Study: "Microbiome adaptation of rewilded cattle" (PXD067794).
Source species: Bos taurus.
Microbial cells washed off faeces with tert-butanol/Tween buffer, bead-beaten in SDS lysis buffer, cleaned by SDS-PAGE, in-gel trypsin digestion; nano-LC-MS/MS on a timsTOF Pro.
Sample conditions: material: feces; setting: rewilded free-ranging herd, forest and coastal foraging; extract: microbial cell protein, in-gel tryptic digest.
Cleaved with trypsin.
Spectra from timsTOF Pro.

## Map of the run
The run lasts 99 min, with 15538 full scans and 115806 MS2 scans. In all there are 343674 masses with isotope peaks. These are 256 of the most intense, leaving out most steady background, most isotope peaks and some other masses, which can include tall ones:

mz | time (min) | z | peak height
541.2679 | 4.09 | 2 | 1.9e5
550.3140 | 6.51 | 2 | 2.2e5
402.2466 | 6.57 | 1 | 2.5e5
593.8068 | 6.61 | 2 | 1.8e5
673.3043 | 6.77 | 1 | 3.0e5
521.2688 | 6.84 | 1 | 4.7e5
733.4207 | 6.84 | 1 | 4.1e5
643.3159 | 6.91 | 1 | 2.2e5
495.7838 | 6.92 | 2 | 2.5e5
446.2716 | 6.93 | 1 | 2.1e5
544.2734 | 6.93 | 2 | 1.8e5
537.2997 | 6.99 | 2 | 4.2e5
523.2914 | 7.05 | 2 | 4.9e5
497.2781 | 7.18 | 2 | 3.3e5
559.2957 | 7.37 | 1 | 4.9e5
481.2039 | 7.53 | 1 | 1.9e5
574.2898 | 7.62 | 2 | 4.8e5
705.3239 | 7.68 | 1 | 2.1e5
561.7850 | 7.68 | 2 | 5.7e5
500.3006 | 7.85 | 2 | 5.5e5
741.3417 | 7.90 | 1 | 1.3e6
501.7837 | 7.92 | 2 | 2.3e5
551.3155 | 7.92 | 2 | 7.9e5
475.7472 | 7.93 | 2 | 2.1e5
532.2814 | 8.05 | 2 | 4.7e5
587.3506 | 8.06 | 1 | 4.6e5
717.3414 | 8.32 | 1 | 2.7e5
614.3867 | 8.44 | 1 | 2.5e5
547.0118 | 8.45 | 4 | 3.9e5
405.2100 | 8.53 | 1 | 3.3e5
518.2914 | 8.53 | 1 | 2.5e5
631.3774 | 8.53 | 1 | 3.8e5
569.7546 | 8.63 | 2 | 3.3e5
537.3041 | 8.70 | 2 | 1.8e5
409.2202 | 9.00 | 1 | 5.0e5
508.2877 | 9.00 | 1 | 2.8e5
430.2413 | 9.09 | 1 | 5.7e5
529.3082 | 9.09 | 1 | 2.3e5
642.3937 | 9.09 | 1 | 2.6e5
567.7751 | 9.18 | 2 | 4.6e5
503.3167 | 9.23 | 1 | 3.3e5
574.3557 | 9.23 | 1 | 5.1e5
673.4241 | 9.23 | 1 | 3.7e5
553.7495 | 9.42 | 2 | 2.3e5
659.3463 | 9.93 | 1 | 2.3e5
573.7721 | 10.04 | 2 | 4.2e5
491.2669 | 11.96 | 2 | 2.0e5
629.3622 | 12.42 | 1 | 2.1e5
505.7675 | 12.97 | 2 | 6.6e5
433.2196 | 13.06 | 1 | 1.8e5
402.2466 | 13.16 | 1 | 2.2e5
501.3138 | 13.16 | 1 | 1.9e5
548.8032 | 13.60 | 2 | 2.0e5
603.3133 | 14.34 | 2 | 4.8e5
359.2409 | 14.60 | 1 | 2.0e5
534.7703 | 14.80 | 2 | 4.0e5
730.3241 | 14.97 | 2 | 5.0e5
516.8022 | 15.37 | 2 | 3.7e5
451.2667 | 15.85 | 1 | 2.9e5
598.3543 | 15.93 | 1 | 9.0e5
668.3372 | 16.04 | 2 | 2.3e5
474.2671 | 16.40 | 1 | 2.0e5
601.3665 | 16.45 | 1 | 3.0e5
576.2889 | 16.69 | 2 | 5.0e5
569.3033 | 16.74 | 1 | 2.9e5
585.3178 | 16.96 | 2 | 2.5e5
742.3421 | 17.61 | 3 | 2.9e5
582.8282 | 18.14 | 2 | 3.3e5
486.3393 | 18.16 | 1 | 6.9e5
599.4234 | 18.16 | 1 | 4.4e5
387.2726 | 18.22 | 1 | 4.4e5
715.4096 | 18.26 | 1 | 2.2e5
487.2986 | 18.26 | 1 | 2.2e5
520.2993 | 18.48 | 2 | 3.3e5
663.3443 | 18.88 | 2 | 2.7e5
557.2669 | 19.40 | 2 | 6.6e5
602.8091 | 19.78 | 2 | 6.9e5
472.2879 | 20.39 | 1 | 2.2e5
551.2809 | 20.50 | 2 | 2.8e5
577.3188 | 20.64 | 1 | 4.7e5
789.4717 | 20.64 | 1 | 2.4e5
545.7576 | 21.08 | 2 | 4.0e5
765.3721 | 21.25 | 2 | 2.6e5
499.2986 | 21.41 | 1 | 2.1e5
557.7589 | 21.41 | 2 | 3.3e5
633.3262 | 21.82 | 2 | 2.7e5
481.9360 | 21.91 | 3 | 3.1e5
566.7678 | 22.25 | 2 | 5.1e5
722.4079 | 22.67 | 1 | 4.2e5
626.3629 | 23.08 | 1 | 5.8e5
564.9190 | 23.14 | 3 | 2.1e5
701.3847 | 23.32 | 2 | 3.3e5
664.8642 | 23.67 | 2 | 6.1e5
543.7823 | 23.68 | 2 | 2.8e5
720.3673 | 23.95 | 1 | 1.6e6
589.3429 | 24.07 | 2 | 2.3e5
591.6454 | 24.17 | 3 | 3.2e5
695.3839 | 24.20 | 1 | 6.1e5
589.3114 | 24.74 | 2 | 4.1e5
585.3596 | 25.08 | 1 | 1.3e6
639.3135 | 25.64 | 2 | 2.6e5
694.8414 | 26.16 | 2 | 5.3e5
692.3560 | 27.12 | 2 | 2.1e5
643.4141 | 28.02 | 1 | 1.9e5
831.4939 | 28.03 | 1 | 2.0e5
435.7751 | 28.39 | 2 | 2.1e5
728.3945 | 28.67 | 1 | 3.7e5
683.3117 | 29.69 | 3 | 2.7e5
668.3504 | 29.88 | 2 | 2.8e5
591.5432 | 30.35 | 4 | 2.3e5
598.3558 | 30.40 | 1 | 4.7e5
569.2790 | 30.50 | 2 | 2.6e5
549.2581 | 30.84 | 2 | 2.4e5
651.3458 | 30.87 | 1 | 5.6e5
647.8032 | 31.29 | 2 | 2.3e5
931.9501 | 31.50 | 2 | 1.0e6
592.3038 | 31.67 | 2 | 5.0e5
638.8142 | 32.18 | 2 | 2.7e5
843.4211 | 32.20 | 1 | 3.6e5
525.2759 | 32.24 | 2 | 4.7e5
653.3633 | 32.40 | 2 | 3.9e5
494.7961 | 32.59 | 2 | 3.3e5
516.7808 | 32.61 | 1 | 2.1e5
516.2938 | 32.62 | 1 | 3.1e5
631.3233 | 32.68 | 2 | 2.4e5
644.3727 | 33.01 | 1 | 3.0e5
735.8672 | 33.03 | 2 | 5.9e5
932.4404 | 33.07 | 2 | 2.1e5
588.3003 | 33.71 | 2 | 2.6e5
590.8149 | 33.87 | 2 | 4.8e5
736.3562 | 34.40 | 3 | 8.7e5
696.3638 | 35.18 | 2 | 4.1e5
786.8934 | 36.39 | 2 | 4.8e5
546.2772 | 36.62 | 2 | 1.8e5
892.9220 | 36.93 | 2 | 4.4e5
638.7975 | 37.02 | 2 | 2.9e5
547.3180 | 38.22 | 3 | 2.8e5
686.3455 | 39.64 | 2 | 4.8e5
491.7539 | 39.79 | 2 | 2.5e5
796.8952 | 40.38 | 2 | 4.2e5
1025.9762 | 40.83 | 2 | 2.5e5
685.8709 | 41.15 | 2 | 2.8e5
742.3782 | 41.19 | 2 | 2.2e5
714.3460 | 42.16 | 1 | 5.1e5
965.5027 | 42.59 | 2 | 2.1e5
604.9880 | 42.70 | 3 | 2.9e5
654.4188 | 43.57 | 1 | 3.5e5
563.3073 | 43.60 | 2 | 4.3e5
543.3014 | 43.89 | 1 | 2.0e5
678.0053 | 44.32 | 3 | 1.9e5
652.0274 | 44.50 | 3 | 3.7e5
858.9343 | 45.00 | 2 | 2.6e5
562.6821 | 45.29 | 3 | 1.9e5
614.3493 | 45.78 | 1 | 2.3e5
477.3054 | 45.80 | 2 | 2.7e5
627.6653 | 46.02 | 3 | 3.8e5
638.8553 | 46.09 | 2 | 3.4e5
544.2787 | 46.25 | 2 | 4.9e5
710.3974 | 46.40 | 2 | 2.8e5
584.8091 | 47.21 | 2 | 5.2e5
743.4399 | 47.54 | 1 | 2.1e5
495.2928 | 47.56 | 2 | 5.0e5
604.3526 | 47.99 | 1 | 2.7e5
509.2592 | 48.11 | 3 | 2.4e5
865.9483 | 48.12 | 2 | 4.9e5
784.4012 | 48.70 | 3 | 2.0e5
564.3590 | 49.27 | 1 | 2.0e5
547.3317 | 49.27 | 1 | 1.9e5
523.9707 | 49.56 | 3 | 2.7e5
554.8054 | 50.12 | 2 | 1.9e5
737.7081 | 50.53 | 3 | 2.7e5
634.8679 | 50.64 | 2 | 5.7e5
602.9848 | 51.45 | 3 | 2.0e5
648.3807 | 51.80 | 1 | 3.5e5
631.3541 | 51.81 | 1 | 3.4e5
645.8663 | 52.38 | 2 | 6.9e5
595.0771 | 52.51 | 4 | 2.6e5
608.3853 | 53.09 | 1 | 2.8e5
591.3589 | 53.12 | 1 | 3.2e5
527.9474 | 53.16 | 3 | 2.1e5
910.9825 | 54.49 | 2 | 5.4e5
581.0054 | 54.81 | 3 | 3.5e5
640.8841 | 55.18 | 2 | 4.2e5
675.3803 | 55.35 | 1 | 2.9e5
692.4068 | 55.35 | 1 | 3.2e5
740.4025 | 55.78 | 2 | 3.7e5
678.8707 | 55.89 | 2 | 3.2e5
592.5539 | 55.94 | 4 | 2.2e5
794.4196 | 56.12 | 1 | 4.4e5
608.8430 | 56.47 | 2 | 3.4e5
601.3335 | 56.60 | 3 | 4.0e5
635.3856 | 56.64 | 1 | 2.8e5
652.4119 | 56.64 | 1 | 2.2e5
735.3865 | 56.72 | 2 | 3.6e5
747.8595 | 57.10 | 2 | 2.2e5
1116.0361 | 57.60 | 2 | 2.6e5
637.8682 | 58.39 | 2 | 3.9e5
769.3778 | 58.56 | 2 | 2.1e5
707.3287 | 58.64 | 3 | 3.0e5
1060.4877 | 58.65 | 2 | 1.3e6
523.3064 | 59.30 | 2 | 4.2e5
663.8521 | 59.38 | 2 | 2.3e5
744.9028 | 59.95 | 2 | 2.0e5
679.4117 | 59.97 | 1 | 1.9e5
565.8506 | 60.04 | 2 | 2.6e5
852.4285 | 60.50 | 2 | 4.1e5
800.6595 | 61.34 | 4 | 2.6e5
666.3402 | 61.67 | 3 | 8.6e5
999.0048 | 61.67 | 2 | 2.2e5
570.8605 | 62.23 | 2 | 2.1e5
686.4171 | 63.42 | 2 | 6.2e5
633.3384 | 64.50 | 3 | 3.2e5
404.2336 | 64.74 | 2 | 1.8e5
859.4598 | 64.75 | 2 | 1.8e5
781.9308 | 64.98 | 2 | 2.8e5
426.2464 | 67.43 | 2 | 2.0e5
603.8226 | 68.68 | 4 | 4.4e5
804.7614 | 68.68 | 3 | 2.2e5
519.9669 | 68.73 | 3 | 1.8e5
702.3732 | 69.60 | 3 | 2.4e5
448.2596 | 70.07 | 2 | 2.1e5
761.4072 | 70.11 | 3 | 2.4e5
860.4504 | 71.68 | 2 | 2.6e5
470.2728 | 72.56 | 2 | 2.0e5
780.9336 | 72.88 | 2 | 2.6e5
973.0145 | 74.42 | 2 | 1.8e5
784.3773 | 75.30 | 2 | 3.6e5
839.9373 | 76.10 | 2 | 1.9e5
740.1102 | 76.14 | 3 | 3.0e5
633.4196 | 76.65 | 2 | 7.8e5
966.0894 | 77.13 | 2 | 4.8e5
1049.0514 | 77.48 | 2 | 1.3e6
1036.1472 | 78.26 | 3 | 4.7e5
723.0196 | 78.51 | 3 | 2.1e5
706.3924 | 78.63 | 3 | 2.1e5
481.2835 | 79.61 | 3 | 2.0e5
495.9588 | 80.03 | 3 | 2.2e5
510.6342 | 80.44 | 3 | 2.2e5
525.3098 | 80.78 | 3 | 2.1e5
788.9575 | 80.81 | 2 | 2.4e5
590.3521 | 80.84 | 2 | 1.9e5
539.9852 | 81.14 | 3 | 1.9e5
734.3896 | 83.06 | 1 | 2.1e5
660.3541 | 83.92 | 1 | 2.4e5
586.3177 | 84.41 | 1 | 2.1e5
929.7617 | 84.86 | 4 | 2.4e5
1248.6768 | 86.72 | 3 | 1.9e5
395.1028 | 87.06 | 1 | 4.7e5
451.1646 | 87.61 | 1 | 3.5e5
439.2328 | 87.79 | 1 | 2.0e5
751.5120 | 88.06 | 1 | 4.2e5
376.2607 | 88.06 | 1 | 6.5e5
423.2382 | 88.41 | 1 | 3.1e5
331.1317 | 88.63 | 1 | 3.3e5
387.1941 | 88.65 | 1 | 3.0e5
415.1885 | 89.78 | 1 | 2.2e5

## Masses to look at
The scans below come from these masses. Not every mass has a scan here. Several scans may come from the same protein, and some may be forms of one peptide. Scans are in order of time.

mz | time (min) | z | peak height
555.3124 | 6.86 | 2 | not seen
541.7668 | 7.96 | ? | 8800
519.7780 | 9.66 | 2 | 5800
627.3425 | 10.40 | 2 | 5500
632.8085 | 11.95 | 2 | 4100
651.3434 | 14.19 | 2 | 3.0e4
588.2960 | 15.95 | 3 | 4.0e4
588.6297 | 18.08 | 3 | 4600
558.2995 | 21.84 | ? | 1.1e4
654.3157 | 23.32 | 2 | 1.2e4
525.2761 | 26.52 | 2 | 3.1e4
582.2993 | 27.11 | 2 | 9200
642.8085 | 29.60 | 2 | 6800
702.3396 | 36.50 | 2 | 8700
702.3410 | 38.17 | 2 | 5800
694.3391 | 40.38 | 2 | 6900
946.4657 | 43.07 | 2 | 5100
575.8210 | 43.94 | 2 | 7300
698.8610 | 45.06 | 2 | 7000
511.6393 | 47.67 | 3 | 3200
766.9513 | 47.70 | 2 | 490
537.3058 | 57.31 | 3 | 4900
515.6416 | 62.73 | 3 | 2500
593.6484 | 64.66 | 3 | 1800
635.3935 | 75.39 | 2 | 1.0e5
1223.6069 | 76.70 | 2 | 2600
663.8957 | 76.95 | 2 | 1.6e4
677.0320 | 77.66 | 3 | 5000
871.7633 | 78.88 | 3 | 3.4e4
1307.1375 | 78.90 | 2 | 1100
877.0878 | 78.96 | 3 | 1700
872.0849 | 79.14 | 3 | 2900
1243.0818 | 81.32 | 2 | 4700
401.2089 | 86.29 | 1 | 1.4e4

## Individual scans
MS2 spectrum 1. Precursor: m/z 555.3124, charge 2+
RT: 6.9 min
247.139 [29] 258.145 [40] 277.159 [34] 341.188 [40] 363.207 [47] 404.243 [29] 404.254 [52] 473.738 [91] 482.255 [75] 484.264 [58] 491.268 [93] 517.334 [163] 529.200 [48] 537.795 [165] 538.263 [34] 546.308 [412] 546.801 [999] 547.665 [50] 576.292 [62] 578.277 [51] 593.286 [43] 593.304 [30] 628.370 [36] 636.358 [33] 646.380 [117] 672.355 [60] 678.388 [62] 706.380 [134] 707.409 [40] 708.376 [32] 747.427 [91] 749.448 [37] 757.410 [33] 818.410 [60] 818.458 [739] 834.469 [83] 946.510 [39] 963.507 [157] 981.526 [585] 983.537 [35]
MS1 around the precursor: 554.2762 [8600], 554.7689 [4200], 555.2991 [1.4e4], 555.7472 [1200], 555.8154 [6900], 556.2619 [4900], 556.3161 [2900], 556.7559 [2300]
Sequences that fit:
#1 KYATELKEK (high)
From: Complement component C9 (C9, Q3MHN2)
Peak labels:
404.254: y3
517.334: y4
646.380: y5
747.427: y6
818.458: y7
981.526: y8
491.268: y8^2+
363.207: b3
593.286: b5
706.380: b6
834.469: b7
963.507: b8
482.255: b8^2+
258.145: y2-18
628.370: y5-18
546.308: parent-18^2+
546.801: parent-17^2+

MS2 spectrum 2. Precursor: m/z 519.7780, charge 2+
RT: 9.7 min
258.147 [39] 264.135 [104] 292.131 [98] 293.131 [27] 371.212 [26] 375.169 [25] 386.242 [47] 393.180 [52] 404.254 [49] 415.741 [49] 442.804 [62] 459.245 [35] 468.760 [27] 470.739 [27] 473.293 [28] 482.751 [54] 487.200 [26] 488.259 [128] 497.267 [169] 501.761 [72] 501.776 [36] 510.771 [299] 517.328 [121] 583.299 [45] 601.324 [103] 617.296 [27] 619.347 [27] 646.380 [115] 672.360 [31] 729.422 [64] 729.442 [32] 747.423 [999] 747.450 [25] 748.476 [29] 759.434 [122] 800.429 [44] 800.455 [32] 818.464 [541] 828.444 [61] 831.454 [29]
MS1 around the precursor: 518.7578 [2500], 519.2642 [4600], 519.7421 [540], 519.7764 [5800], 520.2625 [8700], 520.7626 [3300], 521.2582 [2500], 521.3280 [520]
Relative to scan 1, this peptide measures about 71.07 Da lighter. The peaks in common include that scan's y3, y4, y5, y6 and y7. Shifted by that mass: that scan's b3 to 292.131 (b2 here).
Sequences that fit:
#1 [Carbamidomethyl]-YATELKEK (medium)
From: Complement component C9 (C9, Q3MHN2), if the peptide is right
Peak labels:
404.254: y3
517.328: y4
646.380: y5
747.423: y6
818.464: y7
292.131: b2
393.180: b3
258.147: y2-18
386.242: y3-18
729.422: y6-18
800.455: y7-18
375.169: b3-18
617.296: b5-18
264.135: a2
510.771: parent-18^2+

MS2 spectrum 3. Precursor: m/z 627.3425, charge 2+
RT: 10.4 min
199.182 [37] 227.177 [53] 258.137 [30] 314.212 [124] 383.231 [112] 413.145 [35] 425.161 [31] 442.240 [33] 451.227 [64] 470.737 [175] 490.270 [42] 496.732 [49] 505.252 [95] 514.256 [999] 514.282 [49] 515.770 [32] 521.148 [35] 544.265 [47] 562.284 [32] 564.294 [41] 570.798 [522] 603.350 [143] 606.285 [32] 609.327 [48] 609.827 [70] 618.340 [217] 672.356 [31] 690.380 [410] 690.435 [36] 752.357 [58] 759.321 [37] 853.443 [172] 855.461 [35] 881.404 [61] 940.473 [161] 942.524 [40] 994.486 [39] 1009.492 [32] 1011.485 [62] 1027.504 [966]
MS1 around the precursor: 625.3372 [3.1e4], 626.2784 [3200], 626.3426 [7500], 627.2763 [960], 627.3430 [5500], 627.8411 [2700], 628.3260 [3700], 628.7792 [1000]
Sequences that fit:
#1 LLSSYSAKQEK (high)
From: Complement component C9 (C9, Q3MHN2)
Peak labels:
603.350: y5
690.380: y6
853.443: y7
940.473: y8
470.737: y8^2+
1027.504: y9
514.256: y9^2+
570.798: y10^2+
227.177: b2
314.212: b3
564.294: b5
1009.492: y9-18
505.252: y9-18^2+
562.284: y10-17^2+
383.231: b4-18
199.182: a2
618.340: parent-18^2+

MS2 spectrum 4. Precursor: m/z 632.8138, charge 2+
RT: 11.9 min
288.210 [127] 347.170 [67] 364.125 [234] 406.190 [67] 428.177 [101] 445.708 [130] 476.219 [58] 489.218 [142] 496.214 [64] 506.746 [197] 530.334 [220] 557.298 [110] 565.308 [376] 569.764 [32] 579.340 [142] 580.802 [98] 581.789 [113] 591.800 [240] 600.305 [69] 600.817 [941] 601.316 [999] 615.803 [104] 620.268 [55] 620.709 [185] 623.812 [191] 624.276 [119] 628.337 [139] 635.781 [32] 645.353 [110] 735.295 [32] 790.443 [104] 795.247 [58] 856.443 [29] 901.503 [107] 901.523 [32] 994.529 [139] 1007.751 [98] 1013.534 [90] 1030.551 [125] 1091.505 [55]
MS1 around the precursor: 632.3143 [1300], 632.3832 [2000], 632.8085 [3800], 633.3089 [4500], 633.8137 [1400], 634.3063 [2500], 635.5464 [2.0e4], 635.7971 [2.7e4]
Sequences that fit:
#1 SM[Oxidation]EQKDIELR (high)
From: Complement component C9 (C9, Q3MHN2)
Peak labels:
530.334: y4
645.353: y5
901.503: y7
1030.551: y8
620.268: b5
735.295: b6
489.218: b8^2+
1013.534: y8-17
428.177: b4-64
600.817: parent-64^2+
623.812: parent-18^2+
601.316: parent-64^2+ M+1

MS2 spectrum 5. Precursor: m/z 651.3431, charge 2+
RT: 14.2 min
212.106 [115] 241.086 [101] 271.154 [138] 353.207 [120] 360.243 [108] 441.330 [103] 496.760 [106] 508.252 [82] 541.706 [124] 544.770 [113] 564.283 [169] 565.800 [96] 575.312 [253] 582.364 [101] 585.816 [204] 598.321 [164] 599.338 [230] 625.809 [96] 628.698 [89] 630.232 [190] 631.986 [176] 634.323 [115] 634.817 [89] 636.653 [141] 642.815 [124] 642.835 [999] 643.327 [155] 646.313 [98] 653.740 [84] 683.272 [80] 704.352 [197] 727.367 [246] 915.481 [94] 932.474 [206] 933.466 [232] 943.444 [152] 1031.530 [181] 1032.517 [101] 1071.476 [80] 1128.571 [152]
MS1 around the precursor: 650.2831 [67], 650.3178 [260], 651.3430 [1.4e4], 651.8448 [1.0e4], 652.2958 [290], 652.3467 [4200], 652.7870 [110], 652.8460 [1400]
Sequences that fit:
#1 NRVVEESELAR (high)
From: Complement component C9 (C9, Q3MHN2)
Peak labels:
575.312: y5
704.352: y6
932.474: y8
1031.530: y9
271.154: b2
598.321: b5
727.367: b6
943.444: b8
564.283: b10^2+
642.835: parent-17^2+

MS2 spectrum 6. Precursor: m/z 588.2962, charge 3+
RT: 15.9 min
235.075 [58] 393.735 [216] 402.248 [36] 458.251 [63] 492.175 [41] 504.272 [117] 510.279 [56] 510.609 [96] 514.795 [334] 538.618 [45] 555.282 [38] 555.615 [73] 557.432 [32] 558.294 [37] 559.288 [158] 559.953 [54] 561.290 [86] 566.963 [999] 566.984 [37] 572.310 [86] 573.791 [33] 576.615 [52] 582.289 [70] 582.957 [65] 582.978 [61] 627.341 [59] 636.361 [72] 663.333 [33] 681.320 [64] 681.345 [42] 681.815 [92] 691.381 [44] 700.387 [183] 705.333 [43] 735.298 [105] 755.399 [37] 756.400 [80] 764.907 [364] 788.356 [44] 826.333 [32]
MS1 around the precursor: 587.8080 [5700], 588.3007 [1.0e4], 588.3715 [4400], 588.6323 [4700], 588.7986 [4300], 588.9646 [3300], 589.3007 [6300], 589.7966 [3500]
Sequences that fit:
#1 SM[Oxidation]EQKDIELRDVQR (high)
From: Complement component C9 (C9, Q3MHN2)
Peak labels:
402.248: y3
393.735: y6^2+
458.251: y7^2+
514.795: y8^2+
572.310: y9^2+
636.361: y10^2+
700.387: y11^2+
764.907: y12^2+
559.288: y13^3+
235.075: b2
492.175: b4
735.298: b6
681.320: b11^2+
691.381: y11-18^2+
756.400: y12-17^2+
566.963: parent-64^3+
582.289: parent-18^3+

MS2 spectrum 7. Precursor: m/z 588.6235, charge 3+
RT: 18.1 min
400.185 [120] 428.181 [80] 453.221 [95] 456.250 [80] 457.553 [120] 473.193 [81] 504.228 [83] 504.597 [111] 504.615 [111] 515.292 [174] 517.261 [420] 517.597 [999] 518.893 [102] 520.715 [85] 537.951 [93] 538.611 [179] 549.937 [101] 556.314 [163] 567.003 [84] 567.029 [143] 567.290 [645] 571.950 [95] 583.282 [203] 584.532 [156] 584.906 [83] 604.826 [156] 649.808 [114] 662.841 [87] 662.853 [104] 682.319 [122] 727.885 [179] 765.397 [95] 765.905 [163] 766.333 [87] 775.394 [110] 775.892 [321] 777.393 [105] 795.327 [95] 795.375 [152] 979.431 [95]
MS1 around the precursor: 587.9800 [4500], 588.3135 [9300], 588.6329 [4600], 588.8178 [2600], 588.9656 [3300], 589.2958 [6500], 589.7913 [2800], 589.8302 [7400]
Sequences that fit:
#1 SM[Oxidation]EQKDIELRDVQ[Deamidated]R (low)
From: Complement component C9 (C9, Q3MHN2), if the peptide is right
Peak labels:
515.292: y8^2+
765.397: y12^2+
795.375: b13^2+
567.290: parent-64^3+
765.905: y12^2+ M+1

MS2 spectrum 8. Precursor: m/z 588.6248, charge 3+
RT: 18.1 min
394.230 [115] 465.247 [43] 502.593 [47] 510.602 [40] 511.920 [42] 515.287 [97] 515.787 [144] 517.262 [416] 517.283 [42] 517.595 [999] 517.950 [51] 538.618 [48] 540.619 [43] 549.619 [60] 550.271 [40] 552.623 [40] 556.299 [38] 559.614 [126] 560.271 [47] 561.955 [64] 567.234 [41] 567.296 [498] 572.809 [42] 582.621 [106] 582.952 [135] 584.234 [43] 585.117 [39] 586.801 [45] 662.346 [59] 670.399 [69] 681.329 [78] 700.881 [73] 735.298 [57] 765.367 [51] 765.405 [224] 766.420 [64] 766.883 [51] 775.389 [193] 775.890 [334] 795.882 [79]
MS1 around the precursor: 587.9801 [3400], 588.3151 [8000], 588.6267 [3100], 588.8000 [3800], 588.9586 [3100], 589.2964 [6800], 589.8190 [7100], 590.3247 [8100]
Against scan 6, the neutral mass is about 0.99 Da heavier. Shared peaks include scan 6's b6 and b11^2+. Moved by the same mass, divided by the ion's charge: that scan's y6^2+ to 394.230, y8^2+ to 515.287, y9^2+ to 572.809, y11^2+ to 700.881, y12^2+ to 765.405.
Sequences that fit:
#1 SM[Oxidation]EQKDIELRDVQ[Deamidated]R (medium)
From: Complement component C9 (C9, Q3MHN2), if the peptide is right
Peak labels:
394.230: y6^2+
515.287: y8^2+
572.809: y9^2+
700.881: y11^2+
765.405: y12^2+
510.602: y12^3+
559.614: y13^3+
735.298: b6
681.329: b11^2+
567.296: parent-64^3+
582.621: parent-18^3+
582.952: parent-17^3+

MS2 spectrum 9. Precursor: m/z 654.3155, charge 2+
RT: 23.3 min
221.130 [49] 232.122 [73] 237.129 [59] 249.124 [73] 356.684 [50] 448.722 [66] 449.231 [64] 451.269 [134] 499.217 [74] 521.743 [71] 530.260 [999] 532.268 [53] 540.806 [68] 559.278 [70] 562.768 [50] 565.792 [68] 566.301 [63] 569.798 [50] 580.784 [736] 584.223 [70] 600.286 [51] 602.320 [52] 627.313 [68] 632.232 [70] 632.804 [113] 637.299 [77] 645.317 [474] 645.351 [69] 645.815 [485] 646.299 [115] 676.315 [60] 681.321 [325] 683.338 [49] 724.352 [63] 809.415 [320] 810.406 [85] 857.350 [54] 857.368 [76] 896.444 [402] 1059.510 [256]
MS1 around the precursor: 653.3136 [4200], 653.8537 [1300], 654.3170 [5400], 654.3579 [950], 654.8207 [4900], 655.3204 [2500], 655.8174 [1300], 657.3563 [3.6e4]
Sequences that fit:
#1 FTYSKDDIYR (high)
From: Complement component C9 (C9, Q3MHN2)
Peak labels:
451.269: y3
681.321: y5
809.415: y6
896.444: y7
448.722: y7^2+
1059.510: y8
530.260: y8^2+
580.784: y9^2+
249.124: b2
499.217: b4
627.313: b5
857.368: b7
521.743: y8-17^2+
221.130: a2
645.317: parent-18^2+
645.815: parent-18^2+ M+1

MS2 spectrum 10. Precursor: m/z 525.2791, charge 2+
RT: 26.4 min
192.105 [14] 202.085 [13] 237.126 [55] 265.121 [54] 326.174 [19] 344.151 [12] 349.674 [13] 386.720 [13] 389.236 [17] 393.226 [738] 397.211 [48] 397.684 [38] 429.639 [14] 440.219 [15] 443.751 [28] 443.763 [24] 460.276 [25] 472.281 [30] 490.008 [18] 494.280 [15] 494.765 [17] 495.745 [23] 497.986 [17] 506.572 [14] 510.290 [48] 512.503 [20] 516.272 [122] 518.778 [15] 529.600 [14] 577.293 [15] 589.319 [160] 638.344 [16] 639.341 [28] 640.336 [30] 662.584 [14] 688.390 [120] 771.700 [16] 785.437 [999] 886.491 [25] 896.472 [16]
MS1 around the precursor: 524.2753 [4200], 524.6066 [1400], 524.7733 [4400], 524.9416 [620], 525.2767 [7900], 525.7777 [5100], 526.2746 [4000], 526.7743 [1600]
Sequences that fit:
#1 YTPVEAIEK (high)
From: Complement component C9 (C9, Q3MHN2)
Peak labels:
389.236: y3
460.276: y4
589.319: y5
688.390: y6
785.437: y7
393.226: y7^2+
886.491: y8
443.751: y8^2+
265.121: b2
237.126: a2
516.272: parent-18^2+
326.174: internal PVE
397.211: internal PVEA
639.341: internal PVEAIE

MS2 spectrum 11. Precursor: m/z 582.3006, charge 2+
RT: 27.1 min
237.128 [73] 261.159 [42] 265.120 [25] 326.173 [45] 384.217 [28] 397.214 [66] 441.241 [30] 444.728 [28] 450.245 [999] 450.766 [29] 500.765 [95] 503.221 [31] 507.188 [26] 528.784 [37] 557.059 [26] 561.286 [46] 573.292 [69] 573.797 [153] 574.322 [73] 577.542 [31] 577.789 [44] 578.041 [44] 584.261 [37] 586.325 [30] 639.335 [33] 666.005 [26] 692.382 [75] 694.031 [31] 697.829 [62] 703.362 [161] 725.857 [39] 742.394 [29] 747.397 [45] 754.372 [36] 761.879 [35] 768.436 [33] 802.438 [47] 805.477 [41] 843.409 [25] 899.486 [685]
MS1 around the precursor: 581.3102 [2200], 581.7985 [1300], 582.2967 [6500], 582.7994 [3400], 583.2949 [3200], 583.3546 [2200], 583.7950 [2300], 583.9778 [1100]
Against scan 10, the neutral mass is about 114.04 Da heavier. Shared peaks include scan 10's b2. Moved by the same mass, divided by the ion's charge: scan 10's y4 to 574.322 (y5 here), y5 to 703.362 (y6 here), y6 to 802.438 (y7 here), y7 to 899.486 (y8 here), y7^2+ to 450.245 (y8^2+ here).
Sequences that fit:
#1 YTPVEAIEKN (high)
From: Complement component C9 (C9, Q3MHN2)
Peak labels:
261.159: y2
574.322: y5
703.362: y6
802.438: y7
899.486: y8
450.245: y8^2+
500.765: y9^2+
265.120: b2
441.241: y8-18^2+
237.128: a2
573.292: parent-18^2+
573.797: parent-17^2+
326.173: internal PVE
639.335: internal PVEAIE

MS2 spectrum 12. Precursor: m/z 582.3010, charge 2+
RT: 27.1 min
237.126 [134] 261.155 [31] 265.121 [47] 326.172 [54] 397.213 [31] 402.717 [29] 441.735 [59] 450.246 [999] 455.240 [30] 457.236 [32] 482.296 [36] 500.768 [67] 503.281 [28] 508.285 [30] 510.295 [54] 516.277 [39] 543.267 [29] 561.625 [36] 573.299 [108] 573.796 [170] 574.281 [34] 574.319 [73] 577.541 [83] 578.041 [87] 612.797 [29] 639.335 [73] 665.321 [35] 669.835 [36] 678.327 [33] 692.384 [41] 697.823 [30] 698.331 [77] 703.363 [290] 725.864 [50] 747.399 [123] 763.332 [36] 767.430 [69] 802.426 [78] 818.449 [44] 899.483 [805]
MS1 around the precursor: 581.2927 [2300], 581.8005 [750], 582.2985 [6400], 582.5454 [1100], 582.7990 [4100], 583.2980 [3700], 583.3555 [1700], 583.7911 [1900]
The same precursor as scan 11 and at about the same time. The peaks in common include scan 11's b2, y2, y5, y6, y7, y8, y8^2+ and y9^2+.
Sequences that fit:
#1 YTPVEAIEKN (high)
From: Complement component C9 (C9, Q3MHN2)
Peak labels:
261.155: y2
503.281: y4
574.319: y5
703.363: y6
802.426: y7
899.483: y8
450.246: y8^2+
500.768: y9^2+
265.121: b2
516.277: b9^2+
441.735: y8-17^2+
237.126: a2
573.299: parent-18^2+
326.172: internal PVE
510.295: internal PVEAI
639.335: internal PVEAIE

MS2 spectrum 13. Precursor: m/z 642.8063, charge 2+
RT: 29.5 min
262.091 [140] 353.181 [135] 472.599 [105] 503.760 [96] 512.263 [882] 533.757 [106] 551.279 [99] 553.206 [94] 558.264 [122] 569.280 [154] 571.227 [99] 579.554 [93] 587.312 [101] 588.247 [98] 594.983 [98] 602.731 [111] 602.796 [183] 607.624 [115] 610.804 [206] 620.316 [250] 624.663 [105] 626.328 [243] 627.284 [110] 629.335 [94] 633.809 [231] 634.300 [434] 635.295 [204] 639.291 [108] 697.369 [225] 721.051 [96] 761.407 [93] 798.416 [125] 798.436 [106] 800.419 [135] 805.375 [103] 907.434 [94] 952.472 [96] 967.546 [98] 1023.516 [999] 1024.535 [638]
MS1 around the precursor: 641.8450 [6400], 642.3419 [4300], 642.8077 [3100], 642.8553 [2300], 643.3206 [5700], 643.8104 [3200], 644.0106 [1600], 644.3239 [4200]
Sequences that fit:
#1 M[Oxidation]NPQTAFFQGK (high)
From: Sterol carrier protein 2 (SCP2, P07857)
Peak labels:
626.328: y5
697.369: y6
798.416: y7
1023.516: y9
512.263: y9^2+
569.280: y10^2+
588.247: b5
503.760: y9-17^2+
571.227: b5-17
610.804: parent-64^2+
633.809: parent-18^2+
634.300: parent-17^2+

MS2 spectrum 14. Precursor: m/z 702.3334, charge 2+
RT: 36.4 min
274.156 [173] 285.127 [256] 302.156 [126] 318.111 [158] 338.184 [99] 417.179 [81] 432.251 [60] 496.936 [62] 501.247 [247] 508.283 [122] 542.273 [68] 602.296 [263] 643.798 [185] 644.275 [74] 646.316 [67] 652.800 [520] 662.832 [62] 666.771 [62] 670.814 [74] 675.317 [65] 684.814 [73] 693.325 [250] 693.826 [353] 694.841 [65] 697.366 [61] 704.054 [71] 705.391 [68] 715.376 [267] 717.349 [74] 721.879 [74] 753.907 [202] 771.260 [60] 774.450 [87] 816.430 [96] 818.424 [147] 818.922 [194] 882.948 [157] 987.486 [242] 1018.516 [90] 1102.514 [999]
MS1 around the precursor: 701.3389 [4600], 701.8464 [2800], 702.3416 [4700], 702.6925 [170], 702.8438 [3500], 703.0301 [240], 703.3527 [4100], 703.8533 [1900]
Sequences that fit:
#1 VW[Oxidation]DGNTLTYYR (fairly high)
From: Complement component C9 (C9, Q3MHN2)
Peak labels:
338.184: y2
501.247: y3
602.296: y4
715.376: y5
816.430: y6
987.486: y8
1102.514: y9
652.800: y10^2+
302.156: b2
417.179: b3
697.366: y5-18
643.798: y10-18^2+
644.275: y10-17^2+
274.156: a2
693.325: parent-18^2+
693.826: parent-17^2+
318.111: internal W[Oxidation]D

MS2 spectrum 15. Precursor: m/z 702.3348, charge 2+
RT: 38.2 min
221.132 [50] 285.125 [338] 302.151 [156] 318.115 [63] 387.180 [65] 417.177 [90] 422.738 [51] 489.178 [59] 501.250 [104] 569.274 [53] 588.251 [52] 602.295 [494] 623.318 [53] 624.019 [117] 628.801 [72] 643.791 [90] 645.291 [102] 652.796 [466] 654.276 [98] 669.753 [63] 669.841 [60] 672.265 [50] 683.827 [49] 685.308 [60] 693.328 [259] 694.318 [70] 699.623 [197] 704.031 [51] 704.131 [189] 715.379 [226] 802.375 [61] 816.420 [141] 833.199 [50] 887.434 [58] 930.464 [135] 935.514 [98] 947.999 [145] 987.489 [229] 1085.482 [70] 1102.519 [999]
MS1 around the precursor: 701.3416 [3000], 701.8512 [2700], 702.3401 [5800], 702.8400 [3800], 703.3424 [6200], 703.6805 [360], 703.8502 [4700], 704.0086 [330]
The same precursor as scan 14, but 2 min later. The peaks in common include that scan's b3, y3, y4, y5, y6, y8, y9 and y10^2+.
Sequences that fit:
#1 VW[Oxidation]DGNTLTYYR (fairly high)
From: Complement component C9 (C9, Q3MHN2)
Peak labels:
501.250: y3
602.295: y4
715.379: y5
816.420: y6
930.464: y7
987.489: y8
1102.519: y9
652.796: y10^2+
302.151: b2
417.177: b3
588.251: b5
802.375: b7
1085.482: y9-17
643.791: y10-18^2+
672.265: b6-17
693.328: parent-18^2+

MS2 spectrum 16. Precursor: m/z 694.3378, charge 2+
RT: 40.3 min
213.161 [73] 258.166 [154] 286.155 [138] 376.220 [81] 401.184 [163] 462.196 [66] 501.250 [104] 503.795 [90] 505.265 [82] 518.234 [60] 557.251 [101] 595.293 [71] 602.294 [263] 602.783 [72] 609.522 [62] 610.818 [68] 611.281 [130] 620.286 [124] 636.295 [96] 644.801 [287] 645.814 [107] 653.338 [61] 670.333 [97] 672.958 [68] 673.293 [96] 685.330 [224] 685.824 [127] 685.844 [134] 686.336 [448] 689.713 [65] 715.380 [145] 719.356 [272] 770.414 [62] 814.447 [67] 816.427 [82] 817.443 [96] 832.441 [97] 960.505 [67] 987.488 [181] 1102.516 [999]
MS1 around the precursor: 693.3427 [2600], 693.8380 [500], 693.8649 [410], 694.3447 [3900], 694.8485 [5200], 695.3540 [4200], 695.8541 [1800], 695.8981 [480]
Relative to scan 14, this peptide measures about 15.99 Da lighter. Recurring here: scan 14's y3, y4, y5, y6, y8 and y9. Shifted by that mass, divided by the ion's charge: that scan's b3 to 401.184, y10^2+ to 644.801.
Sequences that fit:
#1 VWDGNTLTYYR (high)
From: Complement component C9 (C9, Q3MHN2)
Peak labels:
501.250: y3
602.294: y4
715.380: y5
816.427: y6
987.488: y8
1102.516: y9
644.801: y10^2+
286.155: b2
401.184: b3
673.293: b6
636.295: y10-17^2+
685.330: parent-18^2+
685.824: parent-17^2+

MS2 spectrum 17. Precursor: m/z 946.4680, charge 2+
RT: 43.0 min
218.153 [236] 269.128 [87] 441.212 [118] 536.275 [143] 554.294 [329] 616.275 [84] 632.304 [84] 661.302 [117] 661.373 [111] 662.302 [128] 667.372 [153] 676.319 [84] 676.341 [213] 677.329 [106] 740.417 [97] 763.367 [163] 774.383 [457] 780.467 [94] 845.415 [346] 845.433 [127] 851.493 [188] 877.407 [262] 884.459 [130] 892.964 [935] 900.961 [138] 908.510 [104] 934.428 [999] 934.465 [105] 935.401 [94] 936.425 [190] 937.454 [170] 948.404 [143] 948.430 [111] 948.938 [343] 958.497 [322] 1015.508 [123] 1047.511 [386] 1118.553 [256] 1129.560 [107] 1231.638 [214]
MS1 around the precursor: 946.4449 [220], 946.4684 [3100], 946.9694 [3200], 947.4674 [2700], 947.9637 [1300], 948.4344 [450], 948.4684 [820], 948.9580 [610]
Sequences that fit: unknown

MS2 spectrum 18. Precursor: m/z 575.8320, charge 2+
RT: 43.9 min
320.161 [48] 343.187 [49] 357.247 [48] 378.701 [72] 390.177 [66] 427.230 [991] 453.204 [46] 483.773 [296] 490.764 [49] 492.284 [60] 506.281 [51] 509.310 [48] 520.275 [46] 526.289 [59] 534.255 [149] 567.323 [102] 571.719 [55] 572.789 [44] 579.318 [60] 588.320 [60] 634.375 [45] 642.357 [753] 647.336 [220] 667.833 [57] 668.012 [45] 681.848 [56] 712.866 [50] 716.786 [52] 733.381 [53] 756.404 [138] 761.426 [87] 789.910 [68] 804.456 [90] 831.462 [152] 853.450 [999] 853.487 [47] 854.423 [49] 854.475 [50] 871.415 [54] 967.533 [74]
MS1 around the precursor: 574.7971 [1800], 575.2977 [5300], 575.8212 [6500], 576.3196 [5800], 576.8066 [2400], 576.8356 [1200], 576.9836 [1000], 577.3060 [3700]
Sequences that fit:
#1 LALPNPGLEAR (fairly high)
From: Transporter (SLC6A19, G5E6L1)
Peak labels:
642.357: y6
756.404: y7
378.701: y7^2+
853.450: y8
427.230: y8^2+
483.773: y9^2+
509.310: b5
492.284: b5-17
567.323: parent-17^2+

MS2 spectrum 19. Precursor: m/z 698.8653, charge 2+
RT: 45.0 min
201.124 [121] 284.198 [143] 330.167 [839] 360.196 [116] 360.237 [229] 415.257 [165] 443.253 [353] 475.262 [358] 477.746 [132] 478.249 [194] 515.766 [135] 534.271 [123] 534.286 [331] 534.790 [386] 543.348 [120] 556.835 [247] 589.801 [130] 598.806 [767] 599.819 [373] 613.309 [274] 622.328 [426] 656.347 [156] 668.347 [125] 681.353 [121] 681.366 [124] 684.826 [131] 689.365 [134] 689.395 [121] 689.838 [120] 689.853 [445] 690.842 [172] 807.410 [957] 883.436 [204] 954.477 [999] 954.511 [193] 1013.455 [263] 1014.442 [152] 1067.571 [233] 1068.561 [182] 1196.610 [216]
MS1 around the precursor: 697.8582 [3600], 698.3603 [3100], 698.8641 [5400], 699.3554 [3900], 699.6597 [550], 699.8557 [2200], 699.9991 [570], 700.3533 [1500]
Sequences that fit:
#1 SIEIFGQFN[Deamidated]GRK (high)
From: Complement component C9 (C9, Q3MHN2)
Peak labels:
360.237: y3
475.262: y4
622.328: y5
807.410: y7
954.477: y8
477.746: y8^2+
1067.571: y9
534.286: y9^2+
1196.610: y10
598.806: y10^2+
201.124: b2
330.167: b3
443.253: b4
589.801: y10-18^2+
415.257: a4
689.853: parent-18^2+
534.790: y9^2+ M+1

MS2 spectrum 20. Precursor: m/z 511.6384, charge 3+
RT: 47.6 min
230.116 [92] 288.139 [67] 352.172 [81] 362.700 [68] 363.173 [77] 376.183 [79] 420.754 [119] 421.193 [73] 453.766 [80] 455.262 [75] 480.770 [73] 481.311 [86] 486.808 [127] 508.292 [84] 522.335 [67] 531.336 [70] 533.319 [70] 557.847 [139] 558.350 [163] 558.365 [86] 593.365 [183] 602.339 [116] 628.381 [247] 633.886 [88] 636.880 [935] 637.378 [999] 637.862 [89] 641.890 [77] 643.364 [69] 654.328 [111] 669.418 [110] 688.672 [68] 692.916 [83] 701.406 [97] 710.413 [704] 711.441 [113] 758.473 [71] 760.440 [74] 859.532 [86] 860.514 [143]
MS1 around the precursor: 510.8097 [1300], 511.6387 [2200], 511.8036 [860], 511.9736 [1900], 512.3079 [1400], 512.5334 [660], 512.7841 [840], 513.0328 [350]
Sequences that fit:
#1 IFSAAALTKEQILK (high)
From: Prenylcysteine oxidase 1 (PCYOX1, F1N2K1)
Peak labels:
758.473: y6
859.532: y7
486.808: y8^2+
522.335: y9^2+
557.847: y10^2+
593.365: y11^2+
636.880: y12^2+
710.413: y13^2+
701.406: y13-18^2+
230.116: internal SAA
558.350: y10^2+ M+1
637.378: y12^2+ M+1

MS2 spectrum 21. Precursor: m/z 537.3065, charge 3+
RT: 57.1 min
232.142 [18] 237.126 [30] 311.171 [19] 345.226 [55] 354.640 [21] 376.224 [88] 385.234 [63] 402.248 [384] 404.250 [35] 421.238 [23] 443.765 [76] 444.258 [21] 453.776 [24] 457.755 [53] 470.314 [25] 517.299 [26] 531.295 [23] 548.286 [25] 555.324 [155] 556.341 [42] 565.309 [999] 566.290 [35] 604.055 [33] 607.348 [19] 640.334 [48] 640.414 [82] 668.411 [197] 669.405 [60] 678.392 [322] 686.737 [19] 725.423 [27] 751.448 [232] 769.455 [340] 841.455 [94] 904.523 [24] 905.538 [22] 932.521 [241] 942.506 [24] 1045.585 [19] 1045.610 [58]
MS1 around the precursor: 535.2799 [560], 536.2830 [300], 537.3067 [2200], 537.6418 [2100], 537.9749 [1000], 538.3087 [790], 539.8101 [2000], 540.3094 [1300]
Sequences that fit: none found

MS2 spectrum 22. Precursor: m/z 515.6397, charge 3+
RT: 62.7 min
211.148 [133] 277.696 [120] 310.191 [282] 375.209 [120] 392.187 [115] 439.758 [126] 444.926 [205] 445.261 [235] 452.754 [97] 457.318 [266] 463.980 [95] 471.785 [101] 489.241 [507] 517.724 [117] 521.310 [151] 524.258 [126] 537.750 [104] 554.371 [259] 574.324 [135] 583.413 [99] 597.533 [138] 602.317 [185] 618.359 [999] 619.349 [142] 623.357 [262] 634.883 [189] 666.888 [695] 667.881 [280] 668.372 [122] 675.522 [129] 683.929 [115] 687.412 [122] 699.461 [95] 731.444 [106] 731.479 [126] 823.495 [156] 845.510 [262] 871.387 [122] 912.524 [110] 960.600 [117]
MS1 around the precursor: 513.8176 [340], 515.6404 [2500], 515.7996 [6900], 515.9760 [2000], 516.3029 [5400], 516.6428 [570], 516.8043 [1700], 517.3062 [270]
Sequences that fit:
#1 LVPIYDLIPVKM[Oxidation]K (fairly high)
From: Complement component C9 (C9, Q3MHN2)
Peak labels:
521.310: y4
618.359: y5
731.444: y6
666.888: y11^2+
444.926: y11^3+
634.883: y11-64^2+
375.209: internal VKM[Oxidation]
602.317: internal PIYDL
445.261: y11^3+ M+1

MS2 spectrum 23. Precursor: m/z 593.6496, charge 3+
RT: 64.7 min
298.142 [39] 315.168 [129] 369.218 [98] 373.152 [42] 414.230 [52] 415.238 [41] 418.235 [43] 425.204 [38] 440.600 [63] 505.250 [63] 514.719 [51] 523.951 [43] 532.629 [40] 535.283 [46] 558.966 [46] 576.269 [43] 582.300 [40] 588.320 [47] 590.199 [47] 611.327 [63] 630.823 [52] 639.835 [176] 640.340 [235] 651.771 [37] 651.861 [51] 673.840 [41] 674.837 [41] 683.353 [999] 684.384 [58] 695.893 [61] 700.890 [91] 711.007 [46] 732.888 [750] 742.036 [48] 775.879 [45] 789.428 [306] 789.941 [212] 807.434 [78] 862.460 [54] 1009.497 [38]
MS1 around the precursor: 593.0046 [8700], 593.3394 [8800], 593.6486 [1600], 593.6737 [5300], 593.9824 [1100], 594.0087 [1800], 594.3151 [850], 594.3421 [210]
Sequences that fit:
#1 SNLVSGLVM[Oxidation]SIEEKTR (fairly high)
From: Prenylcysteine oxidase 1 (PCYOX1, F1N2K1)
Peak labels:
862.460: y7
1009.497: y8
505.250: y8^2+
611.327: y10^2+
639.835: y11^2+
683.353: y12^2+
732.888: y13^2+
789.428: y14^2+
315.168: b3
414.230: b4
674.837: y12-17^2+
700.890: y13-64^2+
298.142: b3-17
640.340: y11^2+ M+1

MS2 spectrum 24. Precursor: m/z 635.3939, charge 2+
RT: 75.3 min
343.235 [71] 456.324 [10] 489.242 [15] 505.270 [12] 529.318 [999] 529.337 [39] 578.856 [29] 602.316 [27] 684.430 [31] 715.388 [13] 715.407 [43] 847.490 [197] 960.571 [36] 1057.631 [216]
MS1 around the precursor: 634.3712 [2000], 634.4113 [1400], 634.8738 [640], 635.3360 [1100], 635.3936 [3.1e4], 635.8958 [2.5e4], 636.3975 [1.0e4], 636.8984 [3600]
Against scan 22, this peptide measures about 275.12 Da lighter. Moved by the same mass, divided by the ion's charge: scan 22's y5 to 343.235 (y3 here), y6 to 456.324 (y4 here), y11^2+ to 529.318 (y9^2+ here).
Sequences that fit:
#1 LVPIYDLIPVK (high)
From: Complement component C9 (C9, Q3MHN2)
Peak labels:
343.235: y3
456.324: y4
684.430: y6
847.490: y7
960.571: y8
1057.631: y9
529.318: y9^2+
578.856: y10^2+
505.270: internal IYDL
602.316: internal PIYDL
715.407: internal PIYDLI

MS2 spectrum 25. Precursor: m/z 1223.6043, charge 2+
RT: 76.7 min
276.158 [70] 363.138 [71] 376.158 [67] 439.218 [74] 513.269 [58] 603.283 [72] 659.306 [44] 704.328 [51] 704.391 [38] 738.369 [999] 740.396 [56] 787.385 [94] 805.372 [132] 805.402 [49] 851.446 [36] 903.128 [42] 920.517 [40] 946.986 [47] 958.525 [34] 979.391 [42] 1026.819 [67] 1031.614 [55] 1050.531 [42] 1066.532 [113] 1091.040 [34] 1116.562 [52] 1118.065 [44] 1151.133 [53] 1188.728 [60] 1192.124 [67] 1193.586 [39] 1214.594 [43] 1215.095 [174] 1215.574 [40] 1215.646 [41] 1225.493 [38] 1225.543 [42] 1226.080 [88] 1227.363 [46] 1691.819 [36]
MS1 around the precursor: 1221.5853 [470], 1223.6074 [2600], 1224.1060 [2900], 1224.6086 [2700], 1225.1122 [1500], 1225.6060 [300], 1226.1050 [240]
Sequences that fit:
#1 DVM[Oxidation]LQTTFLDSINTLPTTYEK (fairly high)
From: Complement component C9 (C9, Q3MHN2)
Peak labels:
276.158: y2
439.218: y3
738.369: y6
851.446: y7
1066.532: y9
1116.562: y19^2+
603.283: b5
704.328: b6
805.372: b7
1691.819: b15-17
1214.594: parent-18^2+
1215.095: parent-17^2+

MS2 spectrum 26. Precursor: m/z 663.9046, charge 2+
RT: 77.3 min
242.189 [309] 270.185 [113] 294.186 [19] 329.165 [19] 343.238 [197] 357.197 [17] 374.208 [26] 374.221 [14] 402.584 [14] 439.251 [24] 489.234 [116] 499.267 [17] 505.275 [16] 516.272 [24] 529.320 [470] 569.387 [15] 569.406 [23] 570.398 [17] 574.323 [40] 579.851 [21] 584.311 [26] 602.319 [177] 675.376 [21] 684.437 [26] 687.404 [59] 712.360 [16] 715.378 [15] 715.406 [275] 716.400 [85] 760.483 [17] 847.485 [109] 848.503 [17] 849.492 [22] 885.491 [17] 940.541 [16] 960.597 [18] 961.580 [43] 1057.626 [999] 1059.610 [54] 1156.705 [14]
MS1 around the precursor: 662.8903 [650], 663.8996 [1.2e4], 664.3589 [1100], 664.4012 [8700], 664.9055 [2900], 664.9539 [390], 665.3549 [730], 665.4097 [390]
Relative to scan 24, the neutral mass is about 57.02 Da heavier. Shared peaks include scan 24's y3, y6, y7, y9 and y9^2+.
Sequences that fit:
#1 [Carbamidomethyl]-LVPIYDLIPVK (fairly high)
From: Complement component C9 (C9, Q3MHN2)
Peak labels:
343.238: y3
569.406: y5
684.437: y6
847.485: y7
960.597: y8
1057.626: y9
529.320: y9^2+
1156.705: y10
270.185: b2
242.189: a2
374.208: internal PIY
489.234: internal PIYD
602.319: internal PIYDL
715.406: internal PIYDLI

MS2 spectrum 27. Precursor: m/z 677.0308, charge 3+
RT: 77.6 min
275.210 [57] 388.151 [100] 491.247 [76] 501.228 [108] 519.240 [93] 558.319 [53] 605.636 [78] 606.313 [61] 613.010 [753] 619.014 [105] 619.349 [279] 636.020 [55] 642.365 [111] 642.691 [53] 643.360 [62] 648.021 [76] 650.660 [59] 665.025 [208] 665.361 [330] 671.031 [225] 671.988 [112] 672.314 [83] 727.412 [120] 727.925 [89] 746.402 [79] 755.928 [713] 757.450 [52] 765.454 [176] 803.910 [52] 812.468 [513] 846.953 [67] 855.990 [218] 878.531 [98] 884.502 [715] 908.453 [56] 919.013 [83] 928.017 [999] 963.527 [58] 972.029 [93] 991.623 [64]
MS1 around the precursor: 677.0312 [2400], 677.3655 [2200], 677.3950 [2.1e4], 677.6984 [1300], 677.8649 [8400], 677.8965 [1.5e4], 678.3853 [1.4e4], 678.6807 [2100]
Sequences that fit:
#1 SSSGSLGGLYELIYVLDKK (high)
From: Complement component C9 (C9, Q3MHN2)
Peak labels:
275.210: y2
765.454: y6
878.531: y7
991.623: y8
642.365: y10^2+
727.412: y12^2+
755.928: y13^2+
812.468: y14^2+
855.990: y15^2+
884.502: y16^2+
928.017: y17^2+
619.014: y17^3+
648.021: y18^3+
519.240: b6
919.013: y17-18^2+
388.151: b5-18
501.228: b6-18
491.247: a6
671.031: parent-18^3+

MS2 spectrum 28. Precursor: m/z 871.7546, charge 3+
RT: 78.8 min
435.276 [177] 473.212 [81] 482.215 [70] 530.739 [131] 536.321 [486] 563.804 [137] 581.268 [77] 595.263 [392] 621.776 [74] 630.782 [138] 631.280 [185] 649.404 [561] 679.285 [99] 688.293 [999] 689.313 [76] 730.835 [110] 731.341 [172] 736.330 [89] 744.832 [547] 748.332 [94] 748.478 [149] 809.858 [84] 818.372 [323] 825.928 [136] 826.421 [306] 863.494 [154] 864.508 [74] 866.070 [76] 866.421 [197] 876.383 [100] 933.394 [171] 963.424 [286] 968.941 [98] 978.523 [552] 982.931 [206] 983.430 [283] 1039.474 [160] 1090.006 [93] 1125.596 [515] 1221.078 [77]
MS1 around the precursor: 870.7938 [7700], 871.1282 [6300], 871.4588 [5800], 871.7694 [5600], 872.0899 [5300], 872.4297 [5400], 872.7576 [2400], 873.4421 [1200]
Sequences that fit:
#1 KGM[Oxidation]GQTETNPEADLFDDVITFIR (high)
From: Complement component C9 (C9, Q3MHN2)
Peak labels:
435.276: y3
536.321: y4
649.404: y5
748.478: y6
863.494: y7
978.523: y8
1125.596: y9
825.928: y14^2+
748.332: b7
963.424: b9
482.215: b9^2+
530.739: b10^2+
595.263: b11^2+
630.782: b12^2+
688.293: b13^2+
744.832: b14^2+
818.372: b15^2+
933.394: b17^2+
982.931: b18^2+
1039.474: b19^2+
1090.006: b20^2+
473.212: b9-18^2+
621.776: b12-18^2+
679.285: b13-18^2+
736.330: b14-17^2+
809.858: b15-17^2+
866.070: parent-17^3+
631.280: b12^2+ M+1
983.430: b18^2+ M+1

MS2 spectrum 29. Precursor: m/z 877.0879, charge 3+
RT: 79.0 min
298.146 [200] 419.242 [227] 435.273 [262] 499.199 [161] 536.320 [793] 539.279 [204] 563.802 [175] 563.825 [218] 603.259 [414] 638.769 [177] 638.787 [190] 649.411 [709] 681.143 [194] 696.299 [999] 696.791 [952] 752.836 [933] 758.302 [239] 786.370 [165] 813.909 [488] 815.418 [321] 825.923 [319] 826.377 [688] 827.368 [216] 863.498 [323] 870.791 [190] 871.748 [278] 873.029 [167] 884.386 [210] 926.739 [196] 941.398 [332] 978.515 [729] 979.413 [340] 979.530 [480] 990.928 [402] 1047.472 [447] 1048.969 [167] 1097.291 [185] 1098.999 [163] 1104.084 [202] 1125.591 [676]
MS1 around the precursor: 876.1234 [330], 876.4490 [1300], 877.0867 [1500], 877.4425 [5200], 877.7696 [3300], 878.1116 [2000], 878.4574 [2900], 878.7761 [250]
Compared with scan 28, this peptide measures about 16.00 Da heavier. Recurring here: that scan's y3, y4, y5, y7, y8, y9 and y14^2+. Shifted by that mass, divided by the ion's charge: scan 28's b9 to 979.413, b11^2+ to 603.259, b12^2+ to 638.769, b13^2+ to 696.299, b14^2+ to 752.836.
Sequences that fit:
#1 KGM[Dioxidation]GQTETNPEADLFDDVITFIR (medium)
From: Complement component C9 (C9, Q3MHN2), if the peptide is right
Peak labels:
435.273: y3
536.320: y4
649.411: y5
863.498: y7
978.515: y8
1125.591: y9
825.923: y14^2+
979.413: b9
603.259: b11^2+
638.769: b12^2+
696.299: b13^2+
752.836: b14^2+
826.377: b15^2+
941.398: b17^2+
990.928: b18^2+
1047.472: b19^2+

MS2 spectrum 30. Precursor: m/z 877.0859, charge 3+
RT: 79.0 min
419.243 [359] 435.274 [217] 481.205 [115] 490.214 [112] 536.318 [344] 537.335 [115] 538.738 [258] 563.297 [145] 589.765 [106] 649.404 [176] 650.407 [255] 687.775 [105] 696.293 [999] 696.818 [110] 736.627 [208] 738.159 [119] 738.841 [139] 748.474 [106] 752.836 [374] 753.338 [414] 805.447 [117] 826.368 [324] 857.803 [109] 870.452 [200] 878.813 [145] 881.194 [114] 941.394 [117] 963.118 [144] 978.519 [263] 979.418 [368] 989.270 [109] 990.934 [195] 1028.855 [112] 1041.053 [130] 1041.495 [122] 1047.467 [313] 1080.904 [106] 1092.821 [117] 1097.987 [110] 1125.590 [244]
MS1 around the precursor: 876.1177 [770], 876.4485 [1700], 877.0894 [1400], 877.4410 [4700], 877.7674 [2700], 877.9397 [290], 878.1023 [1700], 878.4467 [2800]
Sequences that fit:
#1 KGM[Dioxidation]GQTETNPEADLFDDVITFIR (very low)
From: Complement component C9 (C9, Q3MHN2), if the peptide is right
Peak labels:
435.274: y3
536.318: y4
649.404: y5
748.474: y6
978.519: y8
1125.590: y9
563.297: y9^2+
979.418: b9
490.214: b9^2+
538.738: b10^2+
696.293: b13^2+
752.836: b14^2+
826.368: b15^2+
941.394: b17^2+
990.934: b18^2+
1047.467: b19^2+
1097.987: b20^2+
481.205: b9-18^2+
687.775: b13-17^2+
753.338: b14^2+ M+1

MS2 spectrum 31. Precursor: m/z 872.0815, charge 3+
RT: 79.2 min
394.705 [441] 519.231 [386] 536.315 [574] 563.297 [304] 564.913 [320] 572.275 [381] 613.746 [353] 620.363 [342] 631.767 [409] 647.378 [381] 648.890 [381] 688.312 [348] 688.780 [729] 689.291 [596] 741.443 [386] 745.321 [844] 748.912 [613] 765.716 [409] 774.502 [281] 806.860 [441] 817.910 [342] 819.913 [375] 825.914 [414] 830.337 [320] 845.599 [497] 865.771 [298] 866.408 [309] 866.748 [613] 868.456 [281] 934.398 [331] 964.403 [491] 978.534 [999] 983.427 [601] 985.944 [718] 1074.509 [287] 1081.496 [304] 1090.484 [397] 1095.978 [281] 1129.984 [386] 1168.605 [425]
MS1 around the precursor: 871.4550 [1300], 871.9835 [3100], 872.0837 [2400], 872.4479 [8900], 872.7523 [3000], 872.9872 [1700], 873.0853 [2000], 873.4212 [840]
Sequences that fit:
#1 SM[Oxidation]EQKETNPEADLFDDVITFIR (fairly high)
From: a variant or close relative of Complement component C9 (C9, Q3MHN2)
Peak labels:
536.315: y4
978.534: y8
563.297: y9^2+
825.914: y14^2+
964.403: b8
688.780: b12^2+
745.321: b13^2+
983.427: b17^2+
1090.484: b19^2+
866.408: parent-17^3+
866.748: parent-17^3+ M+1

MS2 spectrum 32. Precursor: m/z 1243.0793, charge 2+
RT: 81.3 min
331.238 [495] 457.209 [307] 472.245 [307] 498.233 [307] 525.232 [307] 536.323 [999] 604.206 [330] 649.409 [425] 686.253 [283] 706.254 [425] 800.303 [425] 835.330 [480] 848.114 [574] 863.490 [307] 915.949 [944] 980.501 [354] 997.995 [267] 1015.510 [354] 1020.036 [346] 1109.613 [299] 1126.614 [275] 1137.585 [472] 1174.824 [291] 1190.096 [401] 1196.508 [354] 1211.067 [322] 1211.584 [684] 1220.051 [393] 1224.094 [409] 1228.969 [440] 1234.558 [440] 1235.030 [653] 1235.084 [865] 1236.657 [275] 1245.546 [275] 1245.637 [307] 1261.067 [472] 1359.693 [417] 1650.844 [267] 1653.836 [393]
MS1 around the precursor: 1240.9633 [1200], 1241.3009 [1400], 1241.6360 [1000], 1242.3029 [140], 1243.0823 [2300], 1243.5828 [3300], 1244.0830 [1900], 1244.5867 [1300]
Against scan 28, the neutral mass is about 128.10 Da lighter. The peaks in common include that scan's y4 and y5. Moved by the same mass: that scan's b9 to 835.330 (b8 here).
Sequences that fit:
#1 GM[Oxidation]GQTETNPEADLFDDVITFIR (low)
From: Complement component C9 (C9, Q3MHN2), if the peptide is right
Peak labels:
536.323: y4
649.409: y5
1650.844: y14
997.995: y17^2+
835.330: b8

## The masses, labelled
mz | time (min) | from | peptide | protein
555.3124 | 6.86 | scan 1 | KYATELKEK | C9
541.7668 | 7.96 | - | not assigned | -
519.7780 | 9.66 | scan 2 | [Carbamidomethyl]-YATELKEK (uncertain) | C9, if the peptide is right
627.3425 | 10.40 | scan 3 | LLSSYSAKQEK | C9
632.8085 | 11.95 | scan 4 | SM[Oxidation]EQKDIELR | C9
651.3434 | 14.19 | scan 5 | NRVVEESELAR | C9
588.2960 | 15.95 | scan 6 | SM[Oxidation]EQKDIELRDVQR | C9
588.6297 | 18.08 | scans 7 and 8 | SM[Oxidation]EQKDIELRDVQ[Deamidated]R (uncertain) | C9, if the peptide is right
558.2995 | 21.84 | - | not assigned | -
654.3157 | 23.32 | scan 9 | FTYSKDDIYR | C9
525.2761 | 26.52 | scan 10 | YTPVEAIEK | C9
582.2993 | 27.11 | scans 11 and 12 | YTPVEAIEKN | C9
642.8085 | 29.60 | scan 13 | M[Oxidation]NPQTAFFQGK | SCP2
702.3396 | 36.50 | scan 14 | VW[Oxidation]DGNTLTYYR | C9
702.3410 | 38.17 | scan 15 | VW[Oxidation]DGNTLTYYR | C9
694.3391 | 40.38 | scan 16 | VWDGNTLTYYR | C9
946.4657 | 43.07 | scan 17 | not assigned | -
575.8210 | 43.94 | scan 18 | LALPNPGLEAR | SLC6A19
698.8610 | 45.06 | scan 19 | SIEIFGQFN[Deamidated]GRK | C9
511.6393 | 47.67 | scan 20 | IFSAAALTKEQILK | PCYOX1
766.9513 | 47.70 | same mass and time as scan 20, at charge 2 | IFSAAALTKEQILK | PCYOX1
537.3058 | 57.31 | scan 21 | not assigned | -
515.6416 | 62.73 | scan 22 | LVPIYDLIPVKM[Oxidation]K | C9
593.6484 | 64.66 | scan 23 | SNLVSGLVM[Oxidation]SIEEKTR | PCYOX1
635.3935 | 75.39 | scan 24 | LVPIYDLIPVK | C9
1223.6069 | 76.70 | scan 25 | DVM[Oxidation]LQTTFLDSINTLPTTYEK | C9
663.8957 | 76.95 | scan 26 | [Carbamidomethyl]-LVPIYDLIPVK | C9
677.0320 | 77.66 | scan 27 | SSSGSLGGLYELIYVLDKK | C9
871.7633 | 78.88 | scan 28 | KGM[Oxidation]GQTETNPEADLFDDVITFIR | C9
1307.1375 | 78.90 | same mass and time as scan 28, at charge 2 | KGM[Oxidation]GQTETNPEADLFDDVITFIR | C9
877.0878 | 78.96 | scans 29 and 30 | KGM[Dioxidation]GQTETNPEADLFDDVITFIR (uncertain) | C9, if the peptide is right
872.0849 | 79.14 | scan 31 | SM[Oxidation]EQKETNPEADLFDDVITFIR | a variant or close relative of C9
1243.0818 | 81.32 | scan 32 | GM[Oxidation]GQTETNPEADLFDDVITFIR (uncertain) | C9, if the peptide is right
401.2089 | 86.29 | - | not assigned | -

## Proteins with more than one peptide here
- Scans 1, 3, 4, 5, 6, 9, 10, 11, 12, 14, 15, 16, 19, 22, 24, 25, 26, 27, 28 and 31: 16 peptides of Complement component C9 (C9, Q3MHN2) or of its close relatives. Scans 2, 7, 8, 29, 30 and 32 may belong here too.
- Scans 20 and 23: 2 peptides of Prenylcysteine oxidase 1 (PCYOX1, F1N2K1). These scans cover residues 270-285 and 410-423 of its 508 residues.